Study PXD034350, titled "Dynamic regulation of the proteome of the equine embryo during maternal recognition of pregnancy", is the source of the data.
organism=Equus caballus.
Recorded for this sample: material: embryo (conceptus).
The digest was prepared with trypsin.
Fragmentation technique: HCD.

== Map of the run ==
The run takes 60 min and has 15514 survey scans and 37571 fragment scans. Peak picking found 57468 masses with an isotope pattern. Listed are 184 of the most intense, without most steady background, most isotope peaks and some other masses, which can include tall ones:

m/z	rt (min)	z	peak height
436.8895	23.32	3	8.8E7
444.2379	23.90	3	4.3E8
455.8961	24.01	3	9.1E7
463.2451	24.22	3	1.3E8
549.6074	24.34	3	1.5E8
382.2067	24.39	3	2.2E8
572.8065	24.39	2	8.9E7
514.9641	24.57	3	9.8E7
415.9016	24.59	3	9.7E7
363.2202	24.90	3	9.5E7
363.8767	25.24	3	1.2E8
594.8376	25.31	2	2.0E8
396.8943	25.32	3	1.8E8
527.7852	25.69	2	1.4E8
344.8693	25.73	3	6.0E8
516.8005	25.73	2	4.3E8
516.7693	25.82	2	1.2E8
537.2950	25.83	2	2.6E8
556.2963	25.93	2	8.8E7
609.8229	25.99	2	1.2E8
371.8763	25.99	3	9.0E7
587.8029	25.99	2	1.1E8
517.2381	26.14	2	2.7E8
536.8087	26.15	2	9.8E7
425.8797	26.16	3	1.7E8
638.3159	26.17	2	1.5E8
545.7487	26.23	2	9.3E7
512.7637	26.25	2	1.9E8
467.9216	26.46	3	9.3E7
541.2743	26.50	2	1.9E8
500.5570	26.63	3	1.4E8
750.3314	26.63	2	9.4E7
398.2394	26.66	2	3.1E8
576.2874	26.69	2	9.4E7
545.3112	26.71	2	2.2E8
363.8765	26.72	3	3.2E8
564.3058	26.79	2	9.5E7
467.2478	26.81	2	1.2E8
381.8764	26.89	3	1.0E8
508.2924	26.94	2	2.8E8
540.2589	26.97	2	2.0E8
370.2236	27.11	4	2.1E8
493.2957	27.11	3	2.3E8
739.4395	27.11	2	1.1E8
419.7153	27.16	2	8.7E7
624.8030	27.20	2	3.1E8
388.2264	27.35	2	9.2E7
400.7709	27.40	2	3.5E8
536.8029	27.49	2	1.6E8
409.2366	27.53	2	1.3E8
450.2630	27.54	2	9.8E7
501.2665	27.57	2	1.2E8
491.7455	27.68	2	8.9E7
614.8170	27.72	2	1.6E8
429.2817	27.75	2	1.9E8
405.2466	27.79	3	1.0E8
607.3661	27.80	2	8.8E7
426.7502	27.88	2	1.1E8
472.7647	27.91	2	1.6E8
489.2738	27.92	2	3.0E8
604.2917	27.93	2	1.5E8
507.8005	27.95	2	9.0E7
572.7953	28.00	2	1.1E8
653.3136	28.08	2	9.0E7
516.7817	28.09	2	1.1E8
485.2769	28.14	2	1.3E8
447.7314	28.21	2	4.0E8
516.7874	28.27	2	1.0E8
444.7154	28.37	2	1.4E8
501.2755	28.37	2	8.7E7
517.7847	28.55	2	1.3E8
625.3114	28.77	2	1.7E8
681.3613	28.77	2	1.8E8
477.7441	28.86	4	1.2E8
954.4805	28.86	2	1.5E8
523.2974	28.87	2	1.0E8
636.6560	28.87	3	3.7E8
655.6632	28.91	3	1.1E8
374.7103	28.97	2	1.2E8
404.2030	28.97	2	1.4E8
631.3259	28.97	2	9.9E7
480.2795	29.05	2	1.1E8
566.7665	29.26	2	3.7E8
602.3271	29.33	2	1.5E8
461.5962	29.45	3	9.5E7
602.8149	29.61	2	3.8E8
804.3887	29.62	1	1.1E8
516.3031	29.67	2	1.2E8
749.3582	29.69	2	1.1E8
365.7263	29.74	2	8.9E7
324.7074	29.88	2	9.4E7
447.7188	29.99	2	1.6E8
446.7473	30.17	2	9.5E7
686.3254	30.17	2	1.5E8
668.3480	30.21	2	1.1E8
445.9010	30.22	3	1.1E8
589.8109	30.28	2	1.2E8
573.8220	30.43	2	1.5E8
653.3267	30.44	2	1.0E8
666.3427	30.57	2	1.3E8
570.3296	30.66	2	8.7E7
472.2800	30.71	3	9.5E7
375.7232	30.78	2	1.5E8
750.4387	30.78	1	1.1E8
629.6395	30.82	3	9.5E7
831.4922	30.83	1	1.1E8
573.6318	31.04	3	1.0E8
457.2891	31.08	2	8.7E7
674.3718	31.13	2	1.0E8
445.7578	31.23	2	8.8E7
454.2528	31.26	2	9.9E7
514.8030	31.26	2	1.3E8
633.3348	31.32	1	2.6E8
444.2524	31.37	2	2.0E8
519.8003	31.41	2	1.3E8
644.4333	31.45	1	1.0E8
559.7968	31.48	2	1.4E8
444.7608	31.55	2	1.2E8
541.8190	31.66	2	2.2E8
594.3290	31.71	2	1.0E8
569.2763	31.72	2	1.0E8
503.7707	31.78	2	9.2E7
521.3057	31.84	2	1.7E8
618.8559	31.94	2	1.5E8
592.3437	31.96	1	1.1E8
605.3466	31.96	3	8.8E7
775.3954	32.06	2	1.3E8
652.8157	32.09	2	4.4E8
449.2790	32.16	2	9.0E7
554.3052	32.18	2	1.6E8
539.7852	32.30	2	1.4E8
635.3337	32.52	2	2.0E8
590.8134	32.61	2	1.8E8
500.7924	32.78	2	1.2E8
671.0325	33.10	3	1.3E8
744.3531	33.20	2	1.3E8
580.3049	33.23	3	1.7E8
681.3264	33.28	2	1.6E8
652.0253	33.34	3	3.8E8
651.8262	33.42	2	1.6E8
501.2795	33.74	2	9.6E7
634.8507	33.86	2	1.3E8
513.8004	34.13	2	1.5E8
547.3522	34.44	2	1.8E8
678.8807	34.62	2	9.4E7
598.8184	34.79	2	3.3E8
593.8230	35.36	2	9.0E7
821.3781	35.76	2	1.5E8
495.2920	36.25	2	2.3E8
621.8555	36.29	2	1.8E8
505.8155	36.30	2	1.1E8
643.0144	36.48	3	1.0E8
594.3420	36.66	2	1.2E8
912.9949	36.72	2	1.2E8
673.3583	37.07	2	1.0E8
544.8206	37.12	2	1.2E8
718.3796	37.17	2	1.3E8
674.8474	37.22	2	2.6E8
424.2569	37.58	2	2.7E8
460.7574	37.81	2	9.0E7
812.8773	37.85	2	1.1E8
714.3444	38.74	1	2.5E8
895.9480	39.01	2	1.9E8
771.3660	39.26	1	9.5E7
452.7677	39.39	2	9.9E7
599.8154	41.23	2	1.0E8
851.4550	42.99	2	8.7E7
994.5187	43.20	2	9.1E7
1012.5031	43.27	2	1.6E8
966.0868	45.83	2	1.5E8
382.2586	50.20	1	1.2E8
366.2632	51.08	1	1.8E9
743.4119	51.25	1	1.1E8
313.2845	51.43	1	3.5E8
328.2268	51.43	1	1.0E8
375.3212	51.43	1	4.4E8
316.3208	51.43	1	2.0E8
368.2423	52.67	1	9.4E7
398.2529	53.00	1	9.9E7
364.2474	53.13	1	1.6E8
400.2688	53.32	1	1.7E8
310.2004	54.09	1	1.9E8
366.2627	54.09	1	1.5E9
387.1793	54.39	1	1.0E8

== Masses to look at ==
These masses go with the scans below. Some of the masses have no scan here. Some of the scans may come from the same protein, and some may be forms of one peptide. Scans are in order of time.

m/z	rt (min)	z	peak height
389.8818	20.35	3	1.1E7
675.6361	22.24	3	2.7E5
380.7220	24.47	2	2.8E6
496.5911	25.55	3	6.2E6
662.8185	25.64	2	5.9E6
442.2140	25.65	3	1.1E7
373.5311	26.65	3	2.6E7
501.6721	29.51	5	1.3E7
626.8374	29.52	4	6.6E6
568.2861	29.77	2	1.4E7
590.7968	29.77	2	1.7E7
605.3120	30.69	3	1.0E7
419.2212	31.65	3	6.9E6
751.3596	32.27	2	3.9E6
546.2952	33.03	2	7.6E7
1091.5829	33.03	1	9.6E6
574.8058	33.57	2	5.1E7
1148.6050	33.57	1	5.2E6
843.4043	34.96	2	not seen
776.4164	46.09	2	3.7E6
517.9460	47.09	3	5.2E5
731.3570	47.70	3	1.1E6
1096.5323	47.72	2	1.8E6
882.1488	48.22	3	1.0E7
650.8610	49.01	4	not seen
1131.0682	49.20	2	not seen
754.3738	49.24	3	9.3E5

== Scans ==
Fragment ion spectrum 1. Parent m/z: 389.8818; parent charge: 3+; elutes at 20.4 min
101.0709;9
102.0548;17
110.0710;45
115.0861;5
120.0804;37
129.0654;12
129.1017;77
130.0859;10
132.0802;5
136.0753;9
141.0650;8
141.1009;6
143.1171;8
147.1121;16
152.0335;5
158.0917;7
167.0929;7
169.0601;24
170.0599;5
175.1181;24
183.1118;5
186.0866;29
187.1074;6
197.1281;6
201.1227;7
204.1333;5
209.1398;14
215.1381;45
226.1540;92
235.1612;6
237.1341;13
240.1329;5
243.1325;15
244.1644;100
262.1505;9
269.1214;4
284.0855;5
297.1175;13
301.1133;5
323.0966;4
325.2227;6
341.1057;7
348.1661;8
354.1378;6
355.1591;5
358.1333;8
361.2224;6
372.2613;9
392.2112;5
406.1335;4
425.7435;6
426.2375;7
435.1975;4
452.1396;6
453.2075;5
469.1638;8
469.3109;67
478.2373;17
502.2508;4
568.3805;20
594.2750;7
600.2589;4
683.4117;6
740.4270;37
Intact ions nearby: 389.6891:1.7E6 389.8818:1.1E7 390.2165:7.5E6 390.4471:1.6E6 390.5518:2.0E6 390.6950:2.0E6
Fragment ions: y1 +K at 147.1121, y2 +P at 244.1644, y3 +K at 372.2613, y4 +P at 469.3109, y4^2+ at 235.1612, y5 +V at 568.3805, y6 +D at 683.4117, y7 +G at 740.4270, b2 +LE at 243.1325, b6 at 600.2589, y1-H2O at 129.1017, y1-NH3 at 130.0859, y2-H2O at 226.1540, y8-H2O^2+ at 425.7435, y8-NH3^2+ at 426.2375, a2 at 215.1381, int(QGD) at 301.1133, int(VPK) at 325.2227, int(GQGD) at 358.1333, immonium Q at 101.0709, immonium E at 102.0548
Likeliest peptide: LEGQGDVPKPK
P(correct): 99%

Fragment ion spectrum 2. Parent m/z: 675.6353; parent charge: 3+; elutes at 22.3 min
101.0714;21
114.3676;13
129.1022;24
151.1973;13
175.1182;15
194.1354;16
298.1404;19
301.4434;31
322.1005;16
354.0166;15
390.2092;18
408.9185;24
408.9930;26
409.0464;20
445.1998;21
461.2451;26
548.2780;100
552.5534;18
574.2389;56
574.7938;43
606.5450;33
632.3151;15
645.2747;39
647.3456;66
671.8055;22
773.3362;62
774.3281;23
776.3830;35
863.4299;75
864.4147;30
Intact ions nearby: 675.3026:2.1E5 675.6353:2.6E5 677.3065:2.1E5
Fragment ions: y1 +R at 175.1182, y3 +SQ at 390.2092, y4 +A at 461.2451, y5 +S at 548.2780, y6 +V at 647.3456, y7 +E at 776.3830, y8 +S at 863.4299, b3 +RC[+57.0215]Q at 445.1998, b4 +E at 574.2389, b5 +A at 645.2747, b6 +Q at 773.3362, immonium Q at 101.0714
Likeliest peptide: RC[+57.0215]QEAQN[+0.9840]GSQSEVSASQR as its M+2 isotope
P(correct): 75%
Also possible: RC[+57.0215]QEAQNGSQ[+0.9840]SEVSASQR as its M+2 isotope, 10%

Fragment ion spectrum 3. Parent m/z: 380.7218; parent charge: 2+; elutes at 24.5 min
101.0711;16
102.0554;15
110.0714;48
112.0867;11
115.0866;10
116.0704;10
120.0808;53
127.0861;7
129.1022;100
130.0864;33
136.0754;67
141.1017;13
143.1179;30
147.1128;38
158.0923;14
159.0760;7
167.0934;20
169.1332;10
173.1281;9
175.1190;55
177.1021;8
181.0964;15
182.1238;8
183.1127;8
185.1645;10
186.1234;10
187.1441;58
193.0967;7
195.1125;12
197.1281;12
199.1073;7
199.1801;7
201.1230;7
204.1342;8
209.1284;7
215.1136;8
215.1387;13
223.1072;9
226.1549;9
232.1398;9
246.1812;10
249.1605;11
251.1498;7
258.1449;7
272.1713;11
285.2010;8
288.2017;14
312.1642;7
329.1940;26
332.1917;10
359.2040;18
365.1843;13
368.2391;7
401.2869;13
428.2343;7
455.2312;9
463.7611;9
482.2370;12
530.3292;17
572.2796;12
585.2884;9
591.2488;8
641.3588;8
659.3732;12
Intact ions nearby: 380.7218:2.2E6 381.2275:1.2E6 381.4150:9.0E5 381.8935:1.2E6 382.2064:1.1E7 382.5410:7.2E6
Fragment ions: none
Likeliest peptide: none found

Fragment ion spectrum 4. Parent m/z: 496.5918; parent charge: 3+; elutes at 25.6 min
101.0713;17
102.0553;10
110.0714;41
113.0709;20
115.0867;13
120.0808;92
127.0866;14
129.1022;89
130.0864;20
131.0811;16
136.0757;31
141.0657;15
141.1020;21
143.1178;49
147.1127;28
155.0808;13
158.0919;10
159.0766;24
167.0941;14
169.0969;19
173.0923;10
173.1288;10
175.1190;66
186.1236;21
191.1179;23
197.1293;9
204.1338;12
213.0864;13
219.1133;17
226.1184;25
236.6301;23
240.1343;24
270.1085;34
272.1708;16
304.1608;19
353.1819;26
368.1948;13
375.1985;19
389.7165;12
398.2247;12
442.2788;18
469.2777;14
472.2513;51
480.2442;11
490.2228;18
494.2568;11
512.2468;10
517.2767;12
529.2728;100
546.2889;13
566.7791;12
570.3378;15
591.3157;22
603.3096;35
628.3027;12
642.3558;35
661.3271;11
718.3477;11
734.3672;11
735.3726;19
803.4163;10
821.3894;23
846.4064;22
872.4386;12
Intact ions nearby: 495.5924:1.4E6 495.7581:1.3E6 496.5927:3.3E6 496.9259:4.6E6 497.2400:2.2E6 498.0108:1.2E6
Fragment ions: y1 +R at 175.1190, y2 +E at 304.1608, y3 +A at 375.1985, y4 +P at 472.2513, y4^2+ at 236.6301, y5 +G at 529.2728, y6 +L at 642.3558, b2 +FA at 219.1133, b6 at 661.3271, b7 +G at 718.3477, b8 +Q at 846.4064, b9^2+ +L at 480.2442, y1-NH3 at 158.0919, y5-NH3 at 512.2468, a2 at 191.1179, int(GPA) at 226.1184, immonium Q at 101.0713, immonium E at 102.0553, immonium F at 120.0808
Likeliest peptide: FAAKGE[+57.0215]GQLGPAER
P(correct): 50%
Also possible: FAAK[+57.0215]GEGQLGPAER, 20%; [+57.0215]-FAAKGEGQLGPAER, 5%
The peaks do not settle the modification site.

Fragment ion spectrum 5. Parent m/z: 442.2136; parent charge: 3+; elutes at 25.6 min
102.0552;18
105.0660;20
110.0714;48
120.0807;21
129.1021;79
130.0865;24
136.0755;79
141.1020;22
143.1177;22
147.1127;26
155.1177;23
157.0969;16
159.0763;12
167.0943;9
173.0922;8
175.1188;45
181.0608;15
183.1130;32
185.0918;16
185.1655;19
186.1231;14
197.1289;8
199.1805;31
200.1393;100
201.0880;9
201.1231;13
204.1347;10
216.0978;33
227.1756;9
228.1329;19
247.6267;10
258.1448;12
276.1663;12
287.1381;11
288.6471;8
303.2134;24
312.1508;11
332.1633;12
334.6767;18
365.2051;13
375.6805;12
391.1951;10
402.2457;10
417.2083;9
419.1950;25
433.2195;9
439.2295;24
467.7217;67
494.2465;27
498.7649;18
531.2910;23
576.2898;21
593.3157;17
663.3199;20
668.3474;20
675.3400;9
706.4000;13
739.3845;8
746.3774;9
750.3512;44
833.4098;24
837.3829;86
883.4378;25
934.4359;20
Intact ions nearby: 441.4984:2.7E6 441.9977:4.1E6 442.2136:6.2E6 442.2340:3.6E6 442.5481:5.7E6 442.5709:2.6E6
Fragment ions: y1 +R at 175.1188, y2 +T at 276.1663, y3 +Y at 439.2295, y4 +H at 576.2898, y4^2+ at 288.6471, y5 +S at 663.3199, y5^2+ at 332.1633, y6 +S at 750.3512, y6^2+ at 375.6805, y7 +S at 837.3829, y7^2+ at 419.1950, y8 +P at 934.4359, y8^2+ at 467.7217, y8^3+ at 312.1508, b2 +NL at 228.1329, b3 +Y at 391.1951, a2 at 200.1393, int(PS-CO) at 157.0969, int(PS) at 185.0918, immonium H at 110.0714, immonium Y at 136.0755
Likeliest peptide: NLYPSSSHYTR
P(correct): 99%
Probably co-isolated: SQLLGSAHEVQR, 3+, precursor 442.23. Ions: b2 at 216.0978, y3 at 402.2457, y4 at 531.2910, y5 at 668.3474, y6 at 739.3845, y8 at 883.4378

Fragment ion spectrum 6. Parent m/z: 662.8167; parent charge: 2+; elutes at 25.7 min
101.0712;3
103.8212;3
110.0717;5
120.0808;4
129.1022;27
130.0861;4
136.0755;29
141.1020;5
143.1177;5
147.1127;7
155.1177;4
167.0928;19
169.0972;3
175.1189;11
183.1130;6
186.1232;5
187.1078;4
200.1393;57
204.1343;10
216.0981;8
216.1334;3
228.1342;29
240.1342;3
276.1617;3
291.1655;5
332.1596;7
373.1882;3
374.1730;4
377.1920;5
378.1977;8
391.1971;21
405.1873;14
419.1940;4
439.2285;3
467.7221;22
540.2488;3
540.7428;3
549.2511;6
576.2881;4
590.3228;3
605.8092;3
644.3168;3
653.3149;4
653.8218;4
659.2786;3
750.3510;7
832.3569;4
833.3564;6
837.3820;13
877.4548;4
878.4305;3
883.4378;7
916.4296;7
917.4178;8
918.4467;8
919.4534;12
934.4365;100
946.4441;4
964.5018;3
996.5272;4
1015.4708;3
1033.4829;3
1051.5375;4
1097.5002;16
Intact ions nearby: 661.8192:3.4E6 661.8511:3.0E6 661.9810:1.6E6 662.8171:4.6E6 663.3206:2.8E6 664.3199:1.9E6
Same neutral mass as scan 5, at another charge and at about the same time. The peaks in common include scan 5's y3, y4, y5^2+, y6, y7, y7^2+, y8 and y8^2+.
Fragment ions: y1 +R at 175.1189, y3 +YT at 439.2285, y4 +H at 576.2881, y5^2+ +S at 332.1596, y6 +S at 750.3510, y7 +S at 837.3820, y7^2+ at 419.1940, y8 +P at 934.4365, y8^2+ at 467.7221, y9 +Y at 1097.5002, y9^2+ at 549.2511, b2 +NL at 228.1342, b3 +Y at 391.1971, y8-H2O at 916.4296, y8-NH3 at 917.4178, y9-H2O^2+ at 540.2488, y9-NH3^2+ at 540.7428, b3-H2O at 373.1882, b3-NH3 at 374.1730, a2 at 200.1393, int(PSSSHY) at 659.2786, immonium H at 110.0717, immonium Y at 136.0755
Likeliest peptide: NLYPSSSHYTR
P(correct): 99%

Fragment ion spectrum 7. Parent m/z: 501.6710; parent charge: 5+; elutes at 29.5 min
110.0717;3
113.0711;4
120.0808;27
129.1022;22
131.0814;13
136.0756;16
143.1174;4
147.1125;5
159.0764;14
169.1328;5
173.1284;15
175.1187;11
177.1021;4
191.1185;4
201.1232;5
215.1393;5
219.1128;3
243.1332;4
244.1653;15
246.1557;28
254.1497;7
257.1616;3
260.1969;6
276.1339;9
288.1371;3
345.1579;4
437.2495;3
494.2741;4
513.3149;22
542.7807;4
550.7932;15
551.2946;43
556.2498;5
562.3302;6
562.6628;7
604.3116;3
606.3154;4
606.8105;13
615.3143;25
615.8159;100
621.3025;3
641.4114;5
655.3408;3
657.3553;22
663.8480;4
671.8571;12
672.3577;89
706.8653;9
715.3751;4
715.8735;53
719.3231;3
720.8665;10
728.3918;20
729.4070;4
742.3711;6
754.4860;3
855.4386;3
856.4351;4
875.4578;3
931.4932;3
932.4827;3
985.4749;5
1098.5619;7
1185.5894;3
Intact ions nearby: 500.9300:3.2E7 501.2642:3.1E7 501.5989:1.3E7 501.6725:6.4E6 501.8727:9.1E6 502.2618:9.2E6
Fragment ions: y1 +R at 175.1187, y4 +PIQ at 513.3149, y4^2+ at 257.1616, y5 +K at 641.4114, y6 +L at 754.4860, y14^3+ at 562.3302, b2 +[+43.0058]-IM at 288.1371, b3 +G at 345.1579, b5 +PN at 556.2498, b6 +Y at 719.3231, b11^2+ at 615.8159, b16^2+ at 932.4827, b11-H2O^2+ at 606.8105, a1 at 129.1022, int(PGKKED) at 655.3408, immonium Y at 136.0756, y14^3+ 13C at 562.6628
Likeliest peptide: [+43.0058]-IMGPNYTPGKKEDLYLKPIQR
P(correct): 90%

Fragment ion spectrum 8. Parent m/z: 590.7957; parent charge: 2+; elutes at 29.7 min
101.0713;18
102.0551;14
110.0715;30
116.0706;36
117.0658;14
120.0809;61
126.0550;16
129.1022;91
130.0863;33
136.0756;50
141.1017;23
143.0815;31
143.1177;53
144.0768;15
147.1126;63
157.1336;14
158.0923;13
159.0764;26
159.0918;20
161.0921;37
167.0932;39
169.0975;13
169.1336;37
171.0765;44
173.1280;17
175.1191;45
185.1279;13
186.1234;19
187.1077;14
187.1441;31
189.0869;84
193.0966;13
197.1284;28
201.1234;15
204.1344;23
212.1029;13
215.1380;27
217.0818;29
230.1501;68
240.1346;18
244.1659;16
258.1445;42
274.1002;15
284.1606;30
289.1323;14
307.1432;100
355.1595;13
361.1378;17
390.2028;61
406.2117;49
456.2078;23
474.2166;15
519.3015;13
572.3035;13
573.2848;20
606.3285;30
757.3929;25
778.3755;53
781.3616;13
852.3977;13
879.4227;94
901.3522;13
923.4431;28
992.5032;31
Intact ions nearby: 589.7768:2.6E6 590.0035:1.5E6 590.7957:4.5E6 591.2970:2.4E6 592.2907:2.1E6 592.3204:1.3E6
Fragment ions: y1 +K at 147.1126, y2 +C[+57.0215] at 307.1432, y3 +V at 406.2117, y5 +SL at 606.3285, y6 +D[+57.0215] at 778.3755, y7 +T at 879.4227, y8 +L at 992.5032, b2 +ST at 189.0869, y1-H2O at 129.1022, y1-NH3 at 130.0863, y2-H2O at 289.1323, b2-H2O at 171.0765, b3-H2O at 284.1606, a2 at 161.0921, int(TD[+57.0215]S) at 361.1378, int(LTD[+57.0215]S) at 474.2166
Likeliest peptide: STLTD[+57.0215]SLVC[+57.0215]K
P(correct): 90%

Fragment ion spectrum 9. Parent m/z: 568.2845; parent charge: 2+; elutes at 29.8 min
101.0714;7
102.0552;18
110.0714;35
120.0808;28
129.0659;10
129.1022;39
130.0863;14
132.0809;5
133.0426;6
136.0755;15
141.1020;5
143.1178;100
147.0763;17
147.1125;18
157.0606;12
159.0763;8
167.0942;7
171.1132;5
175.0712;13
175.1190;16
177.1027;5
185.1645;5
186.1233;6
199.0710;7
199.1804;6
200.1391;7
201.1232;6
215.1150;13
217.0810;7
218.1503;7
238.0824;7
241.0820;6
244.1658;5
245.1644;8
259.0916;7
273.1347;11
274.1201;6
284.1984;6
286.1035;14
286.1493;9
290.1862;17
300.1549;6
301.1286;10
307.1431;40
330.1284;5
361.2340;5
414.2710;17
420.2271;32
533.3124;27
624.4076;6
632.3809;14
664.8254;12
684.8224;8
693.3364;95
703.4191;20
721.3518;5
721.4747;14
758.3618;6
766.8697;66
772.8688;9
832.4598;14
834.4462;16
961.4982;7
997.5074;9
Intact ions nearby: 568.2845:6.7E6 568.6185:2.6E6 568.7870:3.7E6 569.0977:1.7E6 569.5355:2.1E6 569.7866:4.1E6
Fragment ions: y1 +K at 147.1125, y2 +C[+57.0215] at 307.1431, y3 +L at 420.2271, y4 +I at 533.3124, y5 +V at 632.3809, y6 +A at 703.4191, y7 +E at 832.4598, y8 +E at 961.4982, b2 +SS at 175.0712, y1-H2O at 129.1022, y1-NH3 at 130.0863, b2-H2O at 157.0606, b3-H2O at 286.1035, a2 at 147.0763, int(AVI) at 284.1984, int(EAV) at 300.1549, int(EEA) at 330.1284, immonium E at 102.0552, immonium C(cam) at 133.0426
Likeliest peptide: SSEEAVILC[+57.0215]K
P(correct): 99%

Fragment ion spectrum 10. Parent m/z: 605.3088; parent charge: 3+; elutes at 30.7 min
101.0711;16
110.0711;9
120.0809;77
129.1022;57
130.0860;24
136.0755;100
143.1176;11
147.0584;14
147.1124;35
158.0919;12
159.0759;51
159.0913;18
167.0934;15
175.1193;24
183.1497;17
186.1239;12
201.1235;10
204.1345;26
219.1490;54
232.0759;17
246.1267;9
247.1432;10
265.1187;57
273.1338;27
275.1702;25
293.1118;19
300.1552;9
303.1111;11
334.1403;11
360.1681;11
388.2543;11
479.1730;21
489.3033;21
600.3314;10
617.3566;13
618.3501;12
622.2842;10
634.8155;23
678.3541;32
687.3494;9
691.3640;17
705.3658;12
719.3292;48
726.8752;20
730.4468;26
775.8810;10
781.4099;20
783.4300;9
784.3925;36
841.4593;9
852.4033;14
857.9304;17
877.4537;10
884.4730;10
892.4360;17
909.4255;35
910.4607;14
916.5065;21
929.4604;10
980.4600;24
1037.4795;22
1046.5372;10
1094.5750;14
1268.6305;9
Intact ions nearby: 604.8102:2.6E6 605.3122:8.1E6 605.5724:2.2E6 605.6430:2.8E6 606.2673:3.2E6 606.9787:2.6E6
Fragment ions: y1 +K at 147.1124, y6 at 705.3658, y10 at 1268.6305, y10^2+ at 634.8155, y11^2+ +I at 691.3640, y12^2+ +A at 726.8752, y13^2+ +D at 784.3925, y14^2+ +F at 857.9304, b2 +VF at 247.1432, y1-H2O at 129.1022, y1-NH3 at 130.0860, y2-NH3 at 201.1235, y13-NH3^2+ at 775.8810, a2 at 219.1490, int(DAI) at 300.1552, int(FDA) at 334.1403, immonium F at 120.0809
Likeliest peptide: VFDAIMNFK[+43.0058]KEETAK
P(correct): 45%
Also possible: VFDAIMNFKK[+43.0058]EETAK, 5%
The peaks do not settle the modification site.

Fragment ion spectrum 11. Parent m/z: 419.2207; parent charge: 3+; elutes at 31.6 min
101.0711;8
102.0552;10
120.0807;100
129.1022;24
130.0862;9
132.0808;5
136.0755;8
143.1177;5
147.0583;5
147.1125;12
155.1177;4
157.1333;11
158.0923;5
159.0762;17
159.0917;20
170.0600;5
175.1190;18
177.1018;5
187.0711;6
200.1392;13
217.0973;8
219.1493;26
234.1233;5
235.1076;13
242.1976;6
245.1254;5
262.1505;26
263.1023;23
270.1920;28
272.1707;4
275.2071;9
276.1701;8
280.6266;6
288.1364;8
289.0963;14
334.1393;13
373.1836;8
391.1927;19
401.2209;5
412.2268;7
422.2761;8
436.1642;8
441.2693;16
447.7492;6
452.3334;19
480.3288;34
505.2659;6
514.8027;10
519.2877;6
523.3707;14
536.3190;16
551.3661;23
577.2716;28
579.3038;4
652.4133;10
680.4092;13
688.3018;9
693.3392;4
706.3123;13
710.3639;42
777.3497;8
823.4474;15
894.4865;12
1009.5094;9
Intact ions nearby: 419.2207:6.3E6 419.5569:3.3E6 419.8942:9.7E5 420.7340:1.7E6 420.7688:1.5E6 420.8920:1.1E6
Fragment ions: none
Likeliest peptide: not identified

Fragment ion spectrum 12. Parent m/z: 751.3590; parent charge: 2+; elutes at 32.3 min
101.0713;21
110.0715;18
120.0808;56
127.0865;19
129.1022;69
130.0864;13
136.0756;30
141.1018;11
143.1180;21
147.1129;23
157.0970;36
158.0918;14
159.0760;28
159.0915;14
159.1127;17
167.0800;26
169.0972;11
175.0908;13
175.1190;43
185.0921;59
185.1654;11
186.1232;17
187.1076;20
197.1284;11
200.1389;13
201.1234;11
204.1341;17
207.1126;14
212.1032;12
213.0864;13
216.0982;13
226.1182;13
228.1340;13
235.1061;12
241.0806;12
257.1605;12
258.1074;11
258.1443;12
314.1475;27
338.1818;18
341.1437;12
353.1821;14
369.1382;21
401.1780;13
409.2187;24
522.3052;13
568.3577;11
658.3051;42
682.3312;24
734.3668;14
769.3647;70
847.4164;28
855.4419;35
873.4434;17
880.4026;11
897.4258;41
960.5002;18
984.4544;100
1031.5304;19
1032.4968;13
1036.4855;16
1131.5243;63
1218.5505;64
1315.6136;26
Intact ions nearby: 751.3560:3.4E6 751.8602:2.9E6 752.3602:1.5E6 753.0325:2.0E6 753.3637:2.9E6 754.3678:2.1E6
Fragment ions: y1 +R at 175.1190, y2 +Y at 338.1818, y3 +A at 409.2187, y4 +L at 522.3052, y5 +C[+57.0215] at 682.3312, y6 +S at 769.3647, y7 +Q at 897.4258, y8 +S at 984.4544, y9 +F at 1131.5243, y10 +S at 1218.5505, y11 +P at 1315.6136, y11^2+ at 658.3051, b2 +VS at 187.1076, y1-NH3 at 158.0918, y7-NH3 at 880.4026, b2-H2O at 169.0972, b4-H2O at 353.1821, a2 at 159.1127, int(SP-CO) at 157.0970, int(SP-H2O) at 167.0800, int(SP) at 185.0921, int(SF-CO) at 207.1126, int(SQ) at 216.0982, int(SF) at 235.1061, immonium Q at 101.0713, immonium F at 120.0808, immonium Y at 136.0756
Likeliest peptide: VSPSFSQSC[+57.0215]LAYR
P(correct): 99%

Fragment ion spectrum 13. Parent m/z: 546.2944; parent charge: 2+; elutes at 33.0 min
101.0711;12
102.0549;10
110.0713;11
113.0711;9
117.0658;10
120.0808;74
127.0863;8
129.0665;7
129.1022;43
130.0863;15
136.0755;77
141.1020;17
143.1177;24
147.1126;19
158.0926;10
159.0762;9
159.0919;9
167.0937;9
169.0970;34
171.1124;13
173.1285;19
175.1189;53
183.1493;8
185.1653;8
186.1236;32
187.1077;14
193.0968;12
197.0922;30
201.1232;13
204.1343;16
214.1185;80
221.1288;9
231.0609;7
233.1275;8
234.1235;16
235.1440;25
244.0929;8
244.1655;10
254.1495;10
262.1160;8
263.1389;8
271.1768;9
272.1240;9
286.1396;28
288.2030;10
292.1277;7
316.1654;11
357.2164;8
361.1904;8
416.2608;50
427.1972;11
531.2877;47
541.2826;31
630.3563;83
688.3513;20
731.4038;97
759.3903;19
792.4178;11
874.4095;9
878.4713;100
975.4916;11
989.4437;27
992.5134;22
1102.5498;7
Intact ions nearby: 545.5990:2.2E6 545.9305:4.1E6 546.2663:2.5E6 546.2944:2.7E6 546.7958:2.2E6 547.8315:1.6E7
Fragment ions: y1 +R at 175.1189, y2 +I at 288.2030, y3 +Q at 416.2608, y4 +D at 531.2877, y5 +V at 630.3563, y6 +T at 731.4038, y7 +F at 878.4713, y8 +N at 992.5134, b2 +VN at 214.1185, b3 +F at 361.1904, y1-NH3 at 158.0926, y2-NH3 at 271.1768, y8-NH3 at 975.4916, b2-NH3 at 197.0922, a2 at 186.1236, int(TV-CO) at 173.1285, int(TV) at 201.1232, int(NF-CO) at 234.1235, int(DQ) at 244.0929, int(NF) at 262.1160, immonium Q at 101.0711, immonium F at 120.0808
Likeliest peptide: VNFTVDQIR
P(correct): 99%
Probably co-isolated: LGDVYVNDAFGTAHR, 3+, precursor 545.60. Ions: b2 at 171.1124, b3 at 286.1396, y5 at 541.2826, y6 at 688.3513, y7 at 759.3903, y8 at 874.4095

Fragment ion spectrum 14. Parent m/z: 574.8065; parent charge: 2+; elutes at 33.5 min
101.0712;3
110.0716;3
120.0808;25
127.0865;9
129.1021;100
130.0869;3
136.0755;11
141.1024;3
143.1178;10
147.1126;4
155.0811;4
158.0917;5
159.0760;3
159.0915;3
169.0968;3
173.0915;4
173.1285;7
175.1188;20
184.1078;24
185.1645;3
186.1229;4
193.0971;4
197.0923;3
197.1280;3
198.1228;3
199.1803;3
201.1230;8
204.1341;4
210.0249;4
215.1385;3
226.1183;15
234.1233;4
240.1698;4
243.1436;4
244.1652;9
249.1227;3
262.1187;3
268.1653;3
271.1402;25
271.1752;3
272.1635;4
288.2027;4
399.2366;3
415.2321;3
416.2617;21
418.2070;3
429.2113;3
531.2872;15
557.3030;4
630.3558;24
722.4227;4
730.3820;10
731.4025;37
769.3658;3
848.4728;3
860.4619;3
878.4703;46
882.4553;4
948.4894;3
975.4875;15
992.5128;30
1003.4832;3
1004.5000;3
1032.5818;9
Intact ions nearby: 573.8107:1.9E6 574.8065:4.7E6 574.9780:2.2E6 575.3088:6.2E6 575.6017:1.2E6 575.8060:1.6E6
Compared with scan 13, this peptide measures about 57.02 Da heavier. The peaks in common include that scan's y1, y2, y3, y4, y5, y6, y7 and y8. Shifted by that mass: that scan's b2 to 271.1402, b3 to 418.2070.
Fragment ions: y1 +R at 175.1188, y2 +I at 288.2027, y3 +Q at 416.2617, y4 +D at 531.2872, y5 +V at 630.3558, y6 +T at 731.4025, y7 +F at 878.4703, y8 +N at 992.5128, b2 +[+57.0215]-VN at 271.1402, b3 +F at 418.2070, y1-NH3 at 158.0917, y2-NH3 at 271.1752, y3-NH3 at 399.2366, y7-H2O at 860.4619, y8-NH3 at 975.4875, a1 at 129.1021, a2 at 243.1436, int(TV-CO) at 173.1285, int(TV) at 201.1230, int(NF-CO) at 234.1233, int(FT) at 249.1227, int(NF) at 262.1187, immonium Q at 101.0712, immonium F at 120.0808
Likeliest peptide: [+57.0215]-VNFTVDQIR
P(correct): 85%

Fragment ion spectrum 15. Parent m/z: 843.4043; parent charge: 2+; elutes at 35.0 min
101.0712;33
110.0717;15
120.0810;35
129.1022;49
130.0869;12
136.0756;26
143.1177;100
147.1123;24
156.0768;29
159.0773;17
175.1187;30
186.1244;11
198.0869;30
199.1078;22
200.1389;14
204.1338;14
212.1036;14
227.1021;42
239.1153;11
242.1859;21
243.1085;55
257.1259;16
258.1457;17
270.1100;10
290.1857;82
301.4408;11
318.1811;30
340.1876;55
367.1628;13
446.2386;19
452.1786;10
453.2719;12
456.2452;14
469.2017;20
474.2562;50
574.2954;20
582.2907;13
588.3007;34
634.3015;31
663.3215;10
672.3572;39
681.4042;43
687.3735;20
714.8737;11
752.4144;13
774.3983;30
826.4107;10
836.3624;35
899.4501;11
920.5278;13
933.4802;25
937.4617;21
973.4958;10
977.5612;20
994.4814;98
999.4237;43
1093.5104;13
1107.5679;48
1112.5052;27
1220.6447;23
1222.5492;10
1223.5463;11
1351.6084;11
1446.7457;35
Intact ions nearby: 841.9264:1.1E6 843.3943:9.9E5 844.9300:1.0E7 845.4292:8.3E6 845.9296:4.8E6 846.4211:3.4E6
Fragment ions: y1 +K at 147.1123, y6 at 634.3015, y8 +SD at 836.3624, y9 +Y at 999.4237, y10 +I at 1112.5052, b2 +[+57.0215]-LF at 318.1811, b3 +Q at 446.2386, b4 +Q at 574.2954, b5 +I at 687.3735, y1-H2O at 129.1022, y1-NH3 at 130.0869, y11-H2O at 1222.5492, y11-NH3 at 1223.5463, a1 at 143.1177, a2 at 290.1857, immonium Q at 101.0712, immonium F at 120.0810, immonium Y at 136.0756
Likeliest peptide: [+57.0215]-LFQQIYSDGSDEVK
P(correct): 70%

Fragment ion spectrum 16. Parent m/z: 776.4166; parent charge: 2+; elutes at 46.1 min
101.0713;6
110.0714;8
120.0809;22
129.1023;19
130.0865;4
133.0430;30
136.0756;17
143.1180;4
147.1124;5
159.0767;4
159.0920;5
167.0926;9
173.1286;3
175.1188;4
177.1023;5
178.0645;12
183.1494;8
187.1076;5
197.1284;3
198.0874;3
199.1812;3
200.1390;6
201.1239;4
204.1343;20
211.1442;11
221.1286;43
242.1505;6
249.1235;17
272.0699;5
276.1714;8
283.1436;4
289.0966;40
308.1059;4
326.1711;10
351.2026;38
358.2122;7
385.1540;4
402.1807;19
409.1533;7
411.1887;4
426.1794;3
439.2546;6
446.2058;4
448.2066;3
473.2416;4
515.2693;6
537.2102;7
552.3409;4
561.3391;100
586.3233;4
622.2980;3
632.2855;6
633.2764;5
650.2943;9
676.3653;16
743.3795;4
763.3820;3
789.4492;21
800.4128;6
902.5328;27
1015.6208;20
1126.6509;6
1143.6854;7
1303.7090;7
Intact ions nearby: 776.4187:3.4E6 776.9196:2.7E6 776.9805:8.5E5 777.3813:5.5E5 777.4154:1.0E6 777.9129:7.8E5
Fragment ions: none
Likeliest peptide: not identified

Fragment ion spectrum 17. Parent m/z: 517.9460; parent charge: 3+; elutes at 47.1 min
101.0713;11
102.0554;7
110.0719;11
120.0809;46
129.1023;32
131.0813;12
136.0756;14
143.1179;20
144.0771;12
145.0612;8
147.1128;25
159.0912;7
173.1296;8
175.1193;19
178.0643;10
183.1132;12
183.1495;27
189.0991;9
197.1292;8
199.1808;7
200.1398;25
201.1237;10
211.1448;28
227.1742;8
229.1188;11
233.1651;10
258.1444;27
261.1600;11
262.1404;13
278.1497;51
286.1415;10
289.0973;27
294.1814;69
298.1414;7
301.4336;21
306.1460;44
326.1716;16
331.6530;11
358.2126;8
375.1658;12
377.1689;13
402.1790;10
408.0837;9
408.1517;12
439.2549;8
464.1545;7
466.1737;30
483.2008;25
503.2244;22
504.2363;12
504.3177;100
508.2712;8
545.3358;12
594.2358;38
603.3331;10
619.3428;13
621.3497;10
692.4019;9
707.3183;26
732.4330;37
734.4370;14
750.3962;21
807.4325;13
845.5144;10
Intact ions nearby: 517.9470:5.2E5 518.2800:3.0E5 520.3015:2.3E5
Fragment ions: y1 +K at 147.1128, y2 +F at 294.1814, y4 +PI at 504.3177, y5 +D at 619.3428, y6 +L at 732.4330, y7 +I at 845.5144, b2 +[+57.0215]-TF at 306.1460, b3 +C[+57.0215] at 466.1737, b4 +Q at 594.2358, b5 +L at 707.3183, y1-H2O at 129.1023, a1 at 131.0813, a2 at 278.1497, int(PI-CO) at 183.1495, int(LI-CO) at 199.1808, int(LD-CO) at 201.1237, int(PI) at 211.1448, int(LI) at 227.1742, int(LD) at 229.1188, int(IF-CO) at 233.1651, int(IF) at 261.1600, int(C[+57.0215]Q) at 289.0973, int(LDP) at 326.1716, int(PIF) at 358.2126, int(C[+57.0215]QL) at 402.1790, int(ILDP) at 439.2549, immonium Q at 101.0713, immonium F at 120.0809
Likeliest peptide: [+57.0215]-TFC[+57.0215]QLILDPIFK
P(correct): 70%

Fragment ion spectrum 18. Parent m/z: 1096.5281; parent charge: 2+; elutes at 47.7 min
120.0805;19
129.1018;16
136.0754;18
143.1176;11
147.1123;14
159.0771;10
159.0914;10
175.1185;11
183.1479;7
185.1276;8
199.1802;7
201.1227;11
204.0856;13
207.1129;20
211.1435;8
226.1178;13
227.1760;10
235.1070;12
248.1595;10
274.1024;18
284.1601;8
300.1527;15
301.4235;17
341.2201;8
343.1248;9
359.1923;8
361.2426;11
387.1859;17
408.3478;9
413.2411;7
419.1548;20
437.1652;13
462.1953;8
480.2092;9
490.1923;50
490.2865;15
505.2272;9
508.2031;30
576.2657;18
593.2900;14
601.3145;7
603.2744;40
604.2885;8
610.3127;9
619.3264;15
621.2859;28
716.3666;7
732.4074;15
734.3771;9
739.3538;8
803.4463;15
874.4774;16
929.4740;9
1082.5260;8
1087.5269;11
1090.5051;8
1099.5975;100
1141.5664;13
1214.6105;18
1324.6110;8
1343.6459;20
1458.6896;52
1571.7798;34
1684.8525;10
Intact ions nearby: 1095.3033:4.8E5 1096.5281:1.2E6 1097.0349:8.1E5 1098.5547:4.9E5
Fragment ions: y1 +K at 147.1123, y2 +T at 248.1595, y3 +L at 361.2426, y4 +E at 490.2865, y5 +E at 619.3264, y6 +L at 732.4074, y7 +A at 803.4463, y8 +A at 874.4774, y10 +PQ at 1099.5975, y11 +D at 1214.6105, y12 +E at 1343.6459, y13 +D at 1458.6896, y14 +I at 1571.7798, y15 +L at 1684.8525, b2 +SF at 235.1070, b4 +SD at 437.1652, b5 +A at 508.2031, b6 +L at 621.2859, b7 +I at 734.3771, y1-H2O at 129.1018, y5-H2O at 601.3145, b4-H2O at 419.1548, b5-H2O at 490.1923, b6-H2O at 603.2744, b7-H2O at 716.3666, a2 at 207.1129, a5 at 480.2092, a6 at 593.2900, p-H2O^2+ at 1087.5269, int(AL) at 185.1276, int(LI-CO) at 199.1802, int(PQ) at 226.1178, int(LI) at 227.1760, int(SDA) at 274.1024, int(DAL) at 300.1527, int(SDAL) at 387.1859, int(DALI) at 413.2411, int(PQAALE) at 610.3127, immonium F at 120.0805
Likeliest peptide: SFSDALIDEDPQAALEELTK
P(correct): 99%

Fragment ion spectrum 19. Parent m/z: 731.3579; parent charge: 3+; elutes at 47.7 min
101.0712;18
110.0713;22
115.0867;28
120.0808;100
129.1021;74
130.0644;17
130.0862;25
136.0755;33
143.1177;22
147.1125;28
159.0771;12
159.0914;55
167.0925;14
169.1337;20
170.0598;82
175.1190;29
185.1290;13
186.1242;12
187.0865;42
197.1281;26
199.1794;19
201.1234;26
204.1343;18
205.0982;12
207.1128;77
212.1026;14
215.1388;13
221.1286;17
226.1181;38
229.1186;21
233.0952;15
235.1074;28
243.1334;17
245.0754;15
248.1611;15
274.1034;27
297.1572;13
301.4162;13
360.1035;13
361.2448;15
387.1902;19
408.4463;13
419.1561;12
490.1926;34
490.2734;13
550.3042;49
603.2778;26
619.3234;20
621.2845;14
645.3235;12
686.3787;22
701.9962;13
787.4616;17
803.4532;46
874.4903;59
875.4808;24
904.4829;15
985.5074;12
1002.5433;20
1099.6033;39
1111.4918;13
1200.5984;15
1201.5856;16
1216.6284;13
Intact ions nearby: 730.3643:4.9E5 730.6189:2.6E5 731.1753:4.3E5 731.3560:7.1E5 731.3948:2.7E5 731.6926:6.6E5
Same neutral mass as scan 18, in a different charge state and at about the same time. Shared peaks include that scan's b6, y1, y2, y3, y5, y7, y8 and y10.
Fragment ions: y1 +K at 147.1125, y2 +T at 248.1611, y3 +L at 361.2448, y5 +EE at 619.3234, y7 +AL at 803.4532, y8 +A at 874.4903, y9 +Q at 1002.5433, y10 +P at 1099.6033, y10^2+ at 550.3042, b2 +SF at 235.1074, b6 at 621.2845, y1-H2O at 129.1021, y1-NH3 at 130.0862, y9-NH3 at 985.5074, b4-H2O at 419.1561, b5-H2O at 490.1926, b6-H2O at 603.2778, a2 at 207.1128, int(SDA) at 274.1034, int(PQA) at 297.1572, int(DED) at 360.1035, int(SDAL) at 387.1902, immonium Q at 101.0712, immonium F at 120.0808
Likeliest peptide: SFSDALIDEDPQAALEELTK
P(correct): 99%

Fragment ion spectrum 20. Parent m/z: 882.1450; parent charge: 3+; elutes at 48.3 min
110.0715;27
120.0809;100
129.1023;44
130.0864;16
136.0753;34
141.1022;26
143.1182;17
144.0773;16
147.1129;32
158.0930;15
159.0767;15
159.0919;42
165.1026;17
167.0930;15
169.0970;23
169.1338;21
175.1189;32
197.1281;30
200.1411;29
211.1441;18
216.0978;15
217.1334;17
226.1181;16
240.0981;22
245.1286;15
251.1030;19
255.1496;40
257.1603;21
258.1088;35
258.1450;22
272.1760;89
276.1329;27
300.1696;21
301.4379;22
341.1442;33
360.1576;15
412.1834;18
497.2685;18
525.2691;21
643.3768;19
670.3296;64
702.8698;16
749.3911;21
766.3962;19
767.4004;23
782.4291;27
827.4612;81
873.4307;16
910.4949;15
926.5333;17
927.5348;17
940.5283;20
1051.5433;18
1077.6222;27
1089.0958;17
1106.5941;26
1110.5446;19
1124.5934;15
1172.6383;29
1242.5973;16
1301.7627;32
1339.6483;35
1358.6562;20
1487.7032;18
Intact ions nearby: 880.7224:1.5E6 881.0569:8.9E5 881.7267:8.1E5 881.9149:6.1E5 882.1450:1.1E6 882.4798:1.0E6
Fragment ions: y1 +K at 147.1129, y6 at 643.3768, y8 +PS at 827.4612, y9 +L at 940.5283, y10 +H at 1077.6222, y20^2+ at 1089.0958, y21^2+ +A at 1124.5934, b2 +WL at 300.1696, y1-H2O at 129.1023, y1-NH3 at 130.0864, y2-H2O at 257.1603, y2-NH3 at 258.1450, a2 at 272.1760, int(PAG) at 226.1181, int(PAGD) at 341.1442, int(PAGDA) at 412.1834, int(PVTAQ) at 497.2685, int(PAGDAL) at 525.2691, immonium H at 110.0715, immonium W at 159.0919
Likeliest peptide: WLPAGDALLQM[+15.9949]IT[+27.9949]IHLPSPVTAQK
P(correct): 35%

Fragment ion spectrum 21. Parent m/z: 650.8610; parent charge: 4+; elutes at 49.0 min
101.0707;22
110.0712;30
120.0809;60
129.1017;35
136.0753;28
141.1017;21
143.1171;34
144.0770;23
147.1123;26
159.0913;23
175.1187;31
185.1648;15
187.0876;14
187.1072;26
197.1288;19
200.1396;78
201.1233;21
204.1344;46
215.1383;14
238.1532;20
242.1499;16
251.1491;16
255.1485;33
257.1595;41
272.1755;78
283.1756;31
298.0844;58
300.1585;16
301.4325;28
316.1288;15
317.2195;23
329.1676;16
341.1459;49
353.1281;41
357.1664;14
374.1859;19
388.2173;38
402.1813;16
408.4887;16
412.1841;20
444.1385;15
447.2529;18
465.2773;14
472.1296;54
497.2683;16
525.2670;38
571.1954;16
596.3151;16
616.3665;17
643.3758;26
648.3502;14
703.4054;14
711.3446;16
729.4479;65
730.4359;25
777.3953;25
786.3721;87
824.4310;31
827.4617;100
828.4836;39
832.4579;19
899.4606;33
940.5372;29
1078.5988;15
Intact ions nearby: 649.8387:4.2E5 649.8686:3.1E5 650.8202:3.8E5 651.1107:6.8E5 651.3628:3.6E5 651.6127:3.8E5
Fragment ions: y1 +K at 147.1123, y4 +TAQ at 447.2529, y6 +PV at 643.3758, y8 +PS at 827.4617, y9 +L at 940.5372, y15^2+ at 832.4579, b7 at 711.3446, b8 +L at 824.4310, y1-H2O at 129.1017, y2-H2O at 257.1595, a2 at 272.1755, int(PAGD) at 341.1459, int(PAGDA) at 412.1841, int(ITIH) at 465.2773, int(PVTAQ) at 497.2683, int(PAGDAL) at 525.2670, immonium Q at 101.0707, immonium H at 110.0712, immonium W at 159.0913
Likeliest peptide: WLPAGDALLQMITIHLPSPVTAQK
P(correct): 90%

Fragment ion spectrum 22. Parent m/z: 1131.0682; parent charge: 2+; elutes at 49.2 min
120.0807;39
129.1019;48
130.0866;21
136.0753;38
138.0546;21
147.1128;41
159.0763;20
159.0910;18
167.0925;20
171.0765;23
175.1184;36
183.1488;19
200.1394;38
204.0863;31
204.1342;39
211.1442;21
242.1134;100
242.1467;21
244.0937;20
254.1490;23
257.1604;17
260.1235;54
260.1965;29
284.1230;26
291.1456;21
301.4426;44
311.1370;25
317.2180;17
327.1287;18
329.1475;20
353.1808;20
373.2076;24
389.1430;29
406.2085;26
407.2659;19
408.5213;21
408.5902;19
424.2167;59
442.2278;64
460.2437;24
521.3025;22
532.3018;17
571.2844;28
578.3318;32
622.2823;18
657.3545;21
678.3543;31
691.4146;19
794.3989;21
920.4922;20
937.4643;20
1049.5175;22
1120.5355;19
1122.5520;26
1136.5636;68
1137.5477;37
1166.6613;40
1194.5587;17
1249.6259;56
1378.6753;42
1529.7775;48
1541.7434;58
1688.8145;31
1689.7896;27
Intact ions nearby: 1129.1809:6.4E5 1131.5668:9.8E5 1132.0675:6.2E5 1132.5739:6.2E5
Fragment ions: none
Likeliest peptide: no confident match

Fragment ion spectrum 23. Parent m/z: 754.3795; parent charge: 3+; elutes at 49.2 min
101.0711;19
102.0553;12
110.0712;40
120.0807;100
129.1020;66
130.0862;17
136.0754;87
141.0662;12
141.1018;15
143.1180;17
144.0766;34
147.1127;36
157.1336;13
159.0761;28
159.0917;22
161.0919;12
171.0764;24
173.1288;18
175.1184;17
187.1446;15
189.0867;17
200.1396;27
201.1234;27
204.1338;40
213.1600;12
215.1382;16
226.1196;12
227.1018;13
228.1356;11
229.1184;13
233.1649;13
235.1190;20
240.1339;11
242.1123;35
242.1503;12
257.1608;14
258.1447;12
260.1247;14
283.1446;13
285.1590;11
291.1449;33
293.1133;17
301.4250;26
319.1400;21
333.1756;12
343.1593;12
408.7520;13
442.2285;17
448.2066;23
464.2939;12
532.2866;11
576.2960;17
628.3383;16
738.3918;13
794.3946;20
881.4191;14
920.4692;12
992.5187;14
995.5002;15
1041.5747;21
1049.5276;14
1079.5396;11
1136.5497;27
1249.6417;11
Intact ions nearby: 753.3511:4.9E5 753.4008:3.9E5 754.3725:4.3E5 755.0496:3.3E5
Fragment ions: none
Likeliest peptide: no peptide assigned

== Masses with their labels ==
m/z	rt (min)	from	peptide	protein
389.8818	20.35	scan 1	LEGQGDVPKPK	SUGT1
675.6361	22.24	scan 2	RC[+57.0215]QEAQN[+0.9840]GSQSEVSASQR as its M+2 isotope (uncertain)	SUGT1
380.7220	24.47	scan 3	not assigned	-
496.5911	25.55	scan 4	FAAKGE[+57.0215]GQLGPAER (only a guess)	EEF2, if the peptide is right
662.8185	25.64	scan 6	NLYPSSSHYTR	SUGT1
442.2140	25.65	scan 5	NLYPSSSHYTR	SUGT1
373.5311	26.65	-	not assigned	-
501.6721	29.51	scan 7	[+43.0058]-IMGPNYTPGKKEDLYLKPIQR	EEF2
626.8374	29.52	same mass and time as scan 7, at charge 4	[+43.0058]-IMGPNYTPGKKEDLYLKPIQR	EEF2
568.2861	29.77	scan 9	SSEEAVILC[+57.0215]K	PSMD13
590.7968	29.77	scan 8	STLTD[+57.0215]SLVC[+57.0215]K	EEF2
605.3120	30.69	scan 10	VFDAIMNFK[+43.0058]KEETAK (only a guess)	EEF2, if the peptide is right
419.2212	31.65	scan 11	not assigned	-
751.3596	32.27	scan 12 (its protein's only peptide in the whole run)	VSPSFSQSC[+57.0215]LAYR	ENPP2 (rests on one peptide)
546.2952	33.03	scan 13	VNFTVDQIR	EEF2
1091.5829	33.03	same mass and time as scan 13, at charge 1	VNFTVDQIR	EEF2
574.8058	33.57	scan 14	[+57.0215]-VNFTVDQIR	EEF2
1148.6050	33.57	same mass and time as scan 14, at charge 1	[+57.0215]-VNFTVDQIR	EEF2
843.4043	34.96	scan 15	[+57.0215]-LFQQIYSDGSDEVK (uncertain)	SUGT1, if the peptide is right
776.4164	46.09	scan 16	not assigned	-
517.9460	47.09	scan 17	[+57.0215]-TFC[+57.0215]QLILDPIFK (uncertain)	EEF2, if the peptide is right
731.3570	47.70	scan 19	SFSDALIDEDPQAALEELTK	SUGT1
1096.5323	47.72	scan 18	SFSDALIDEDPQAALEELTK	SUGT1
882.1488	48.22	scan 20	WLPAGDALLQM[+15.9949]IT[+27.9949]IHLPSPVTAQK (only a guess)	EEF2, if the peptide is right
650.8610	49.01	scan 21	WLPAGDALLQMITIHLPSPVTAQK	EEF2
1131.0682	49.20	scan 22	not assigned	-
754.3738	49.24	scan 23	not assigned	-

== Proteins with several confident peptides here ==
- Scans 1, 2, 5, 6, 18 and 19: 4 peptides of Protein SGT1 homolog (SUGT1, A0A9L0TH65). These scans cover residues 17-36, 121-138, 229-239 and 247-257 of its 318 residues. Scan 15 may belong here too.
- Scans 7, 8, 13, 14 and 21: 4 peptides of Elongation factor 2 (EEF2, F6UUS3). These scans cover residues 2-10, 33-42, 343-366 and 429-449 of its 886 residues. Scans 4, 10, 17 and 20 may belong here too.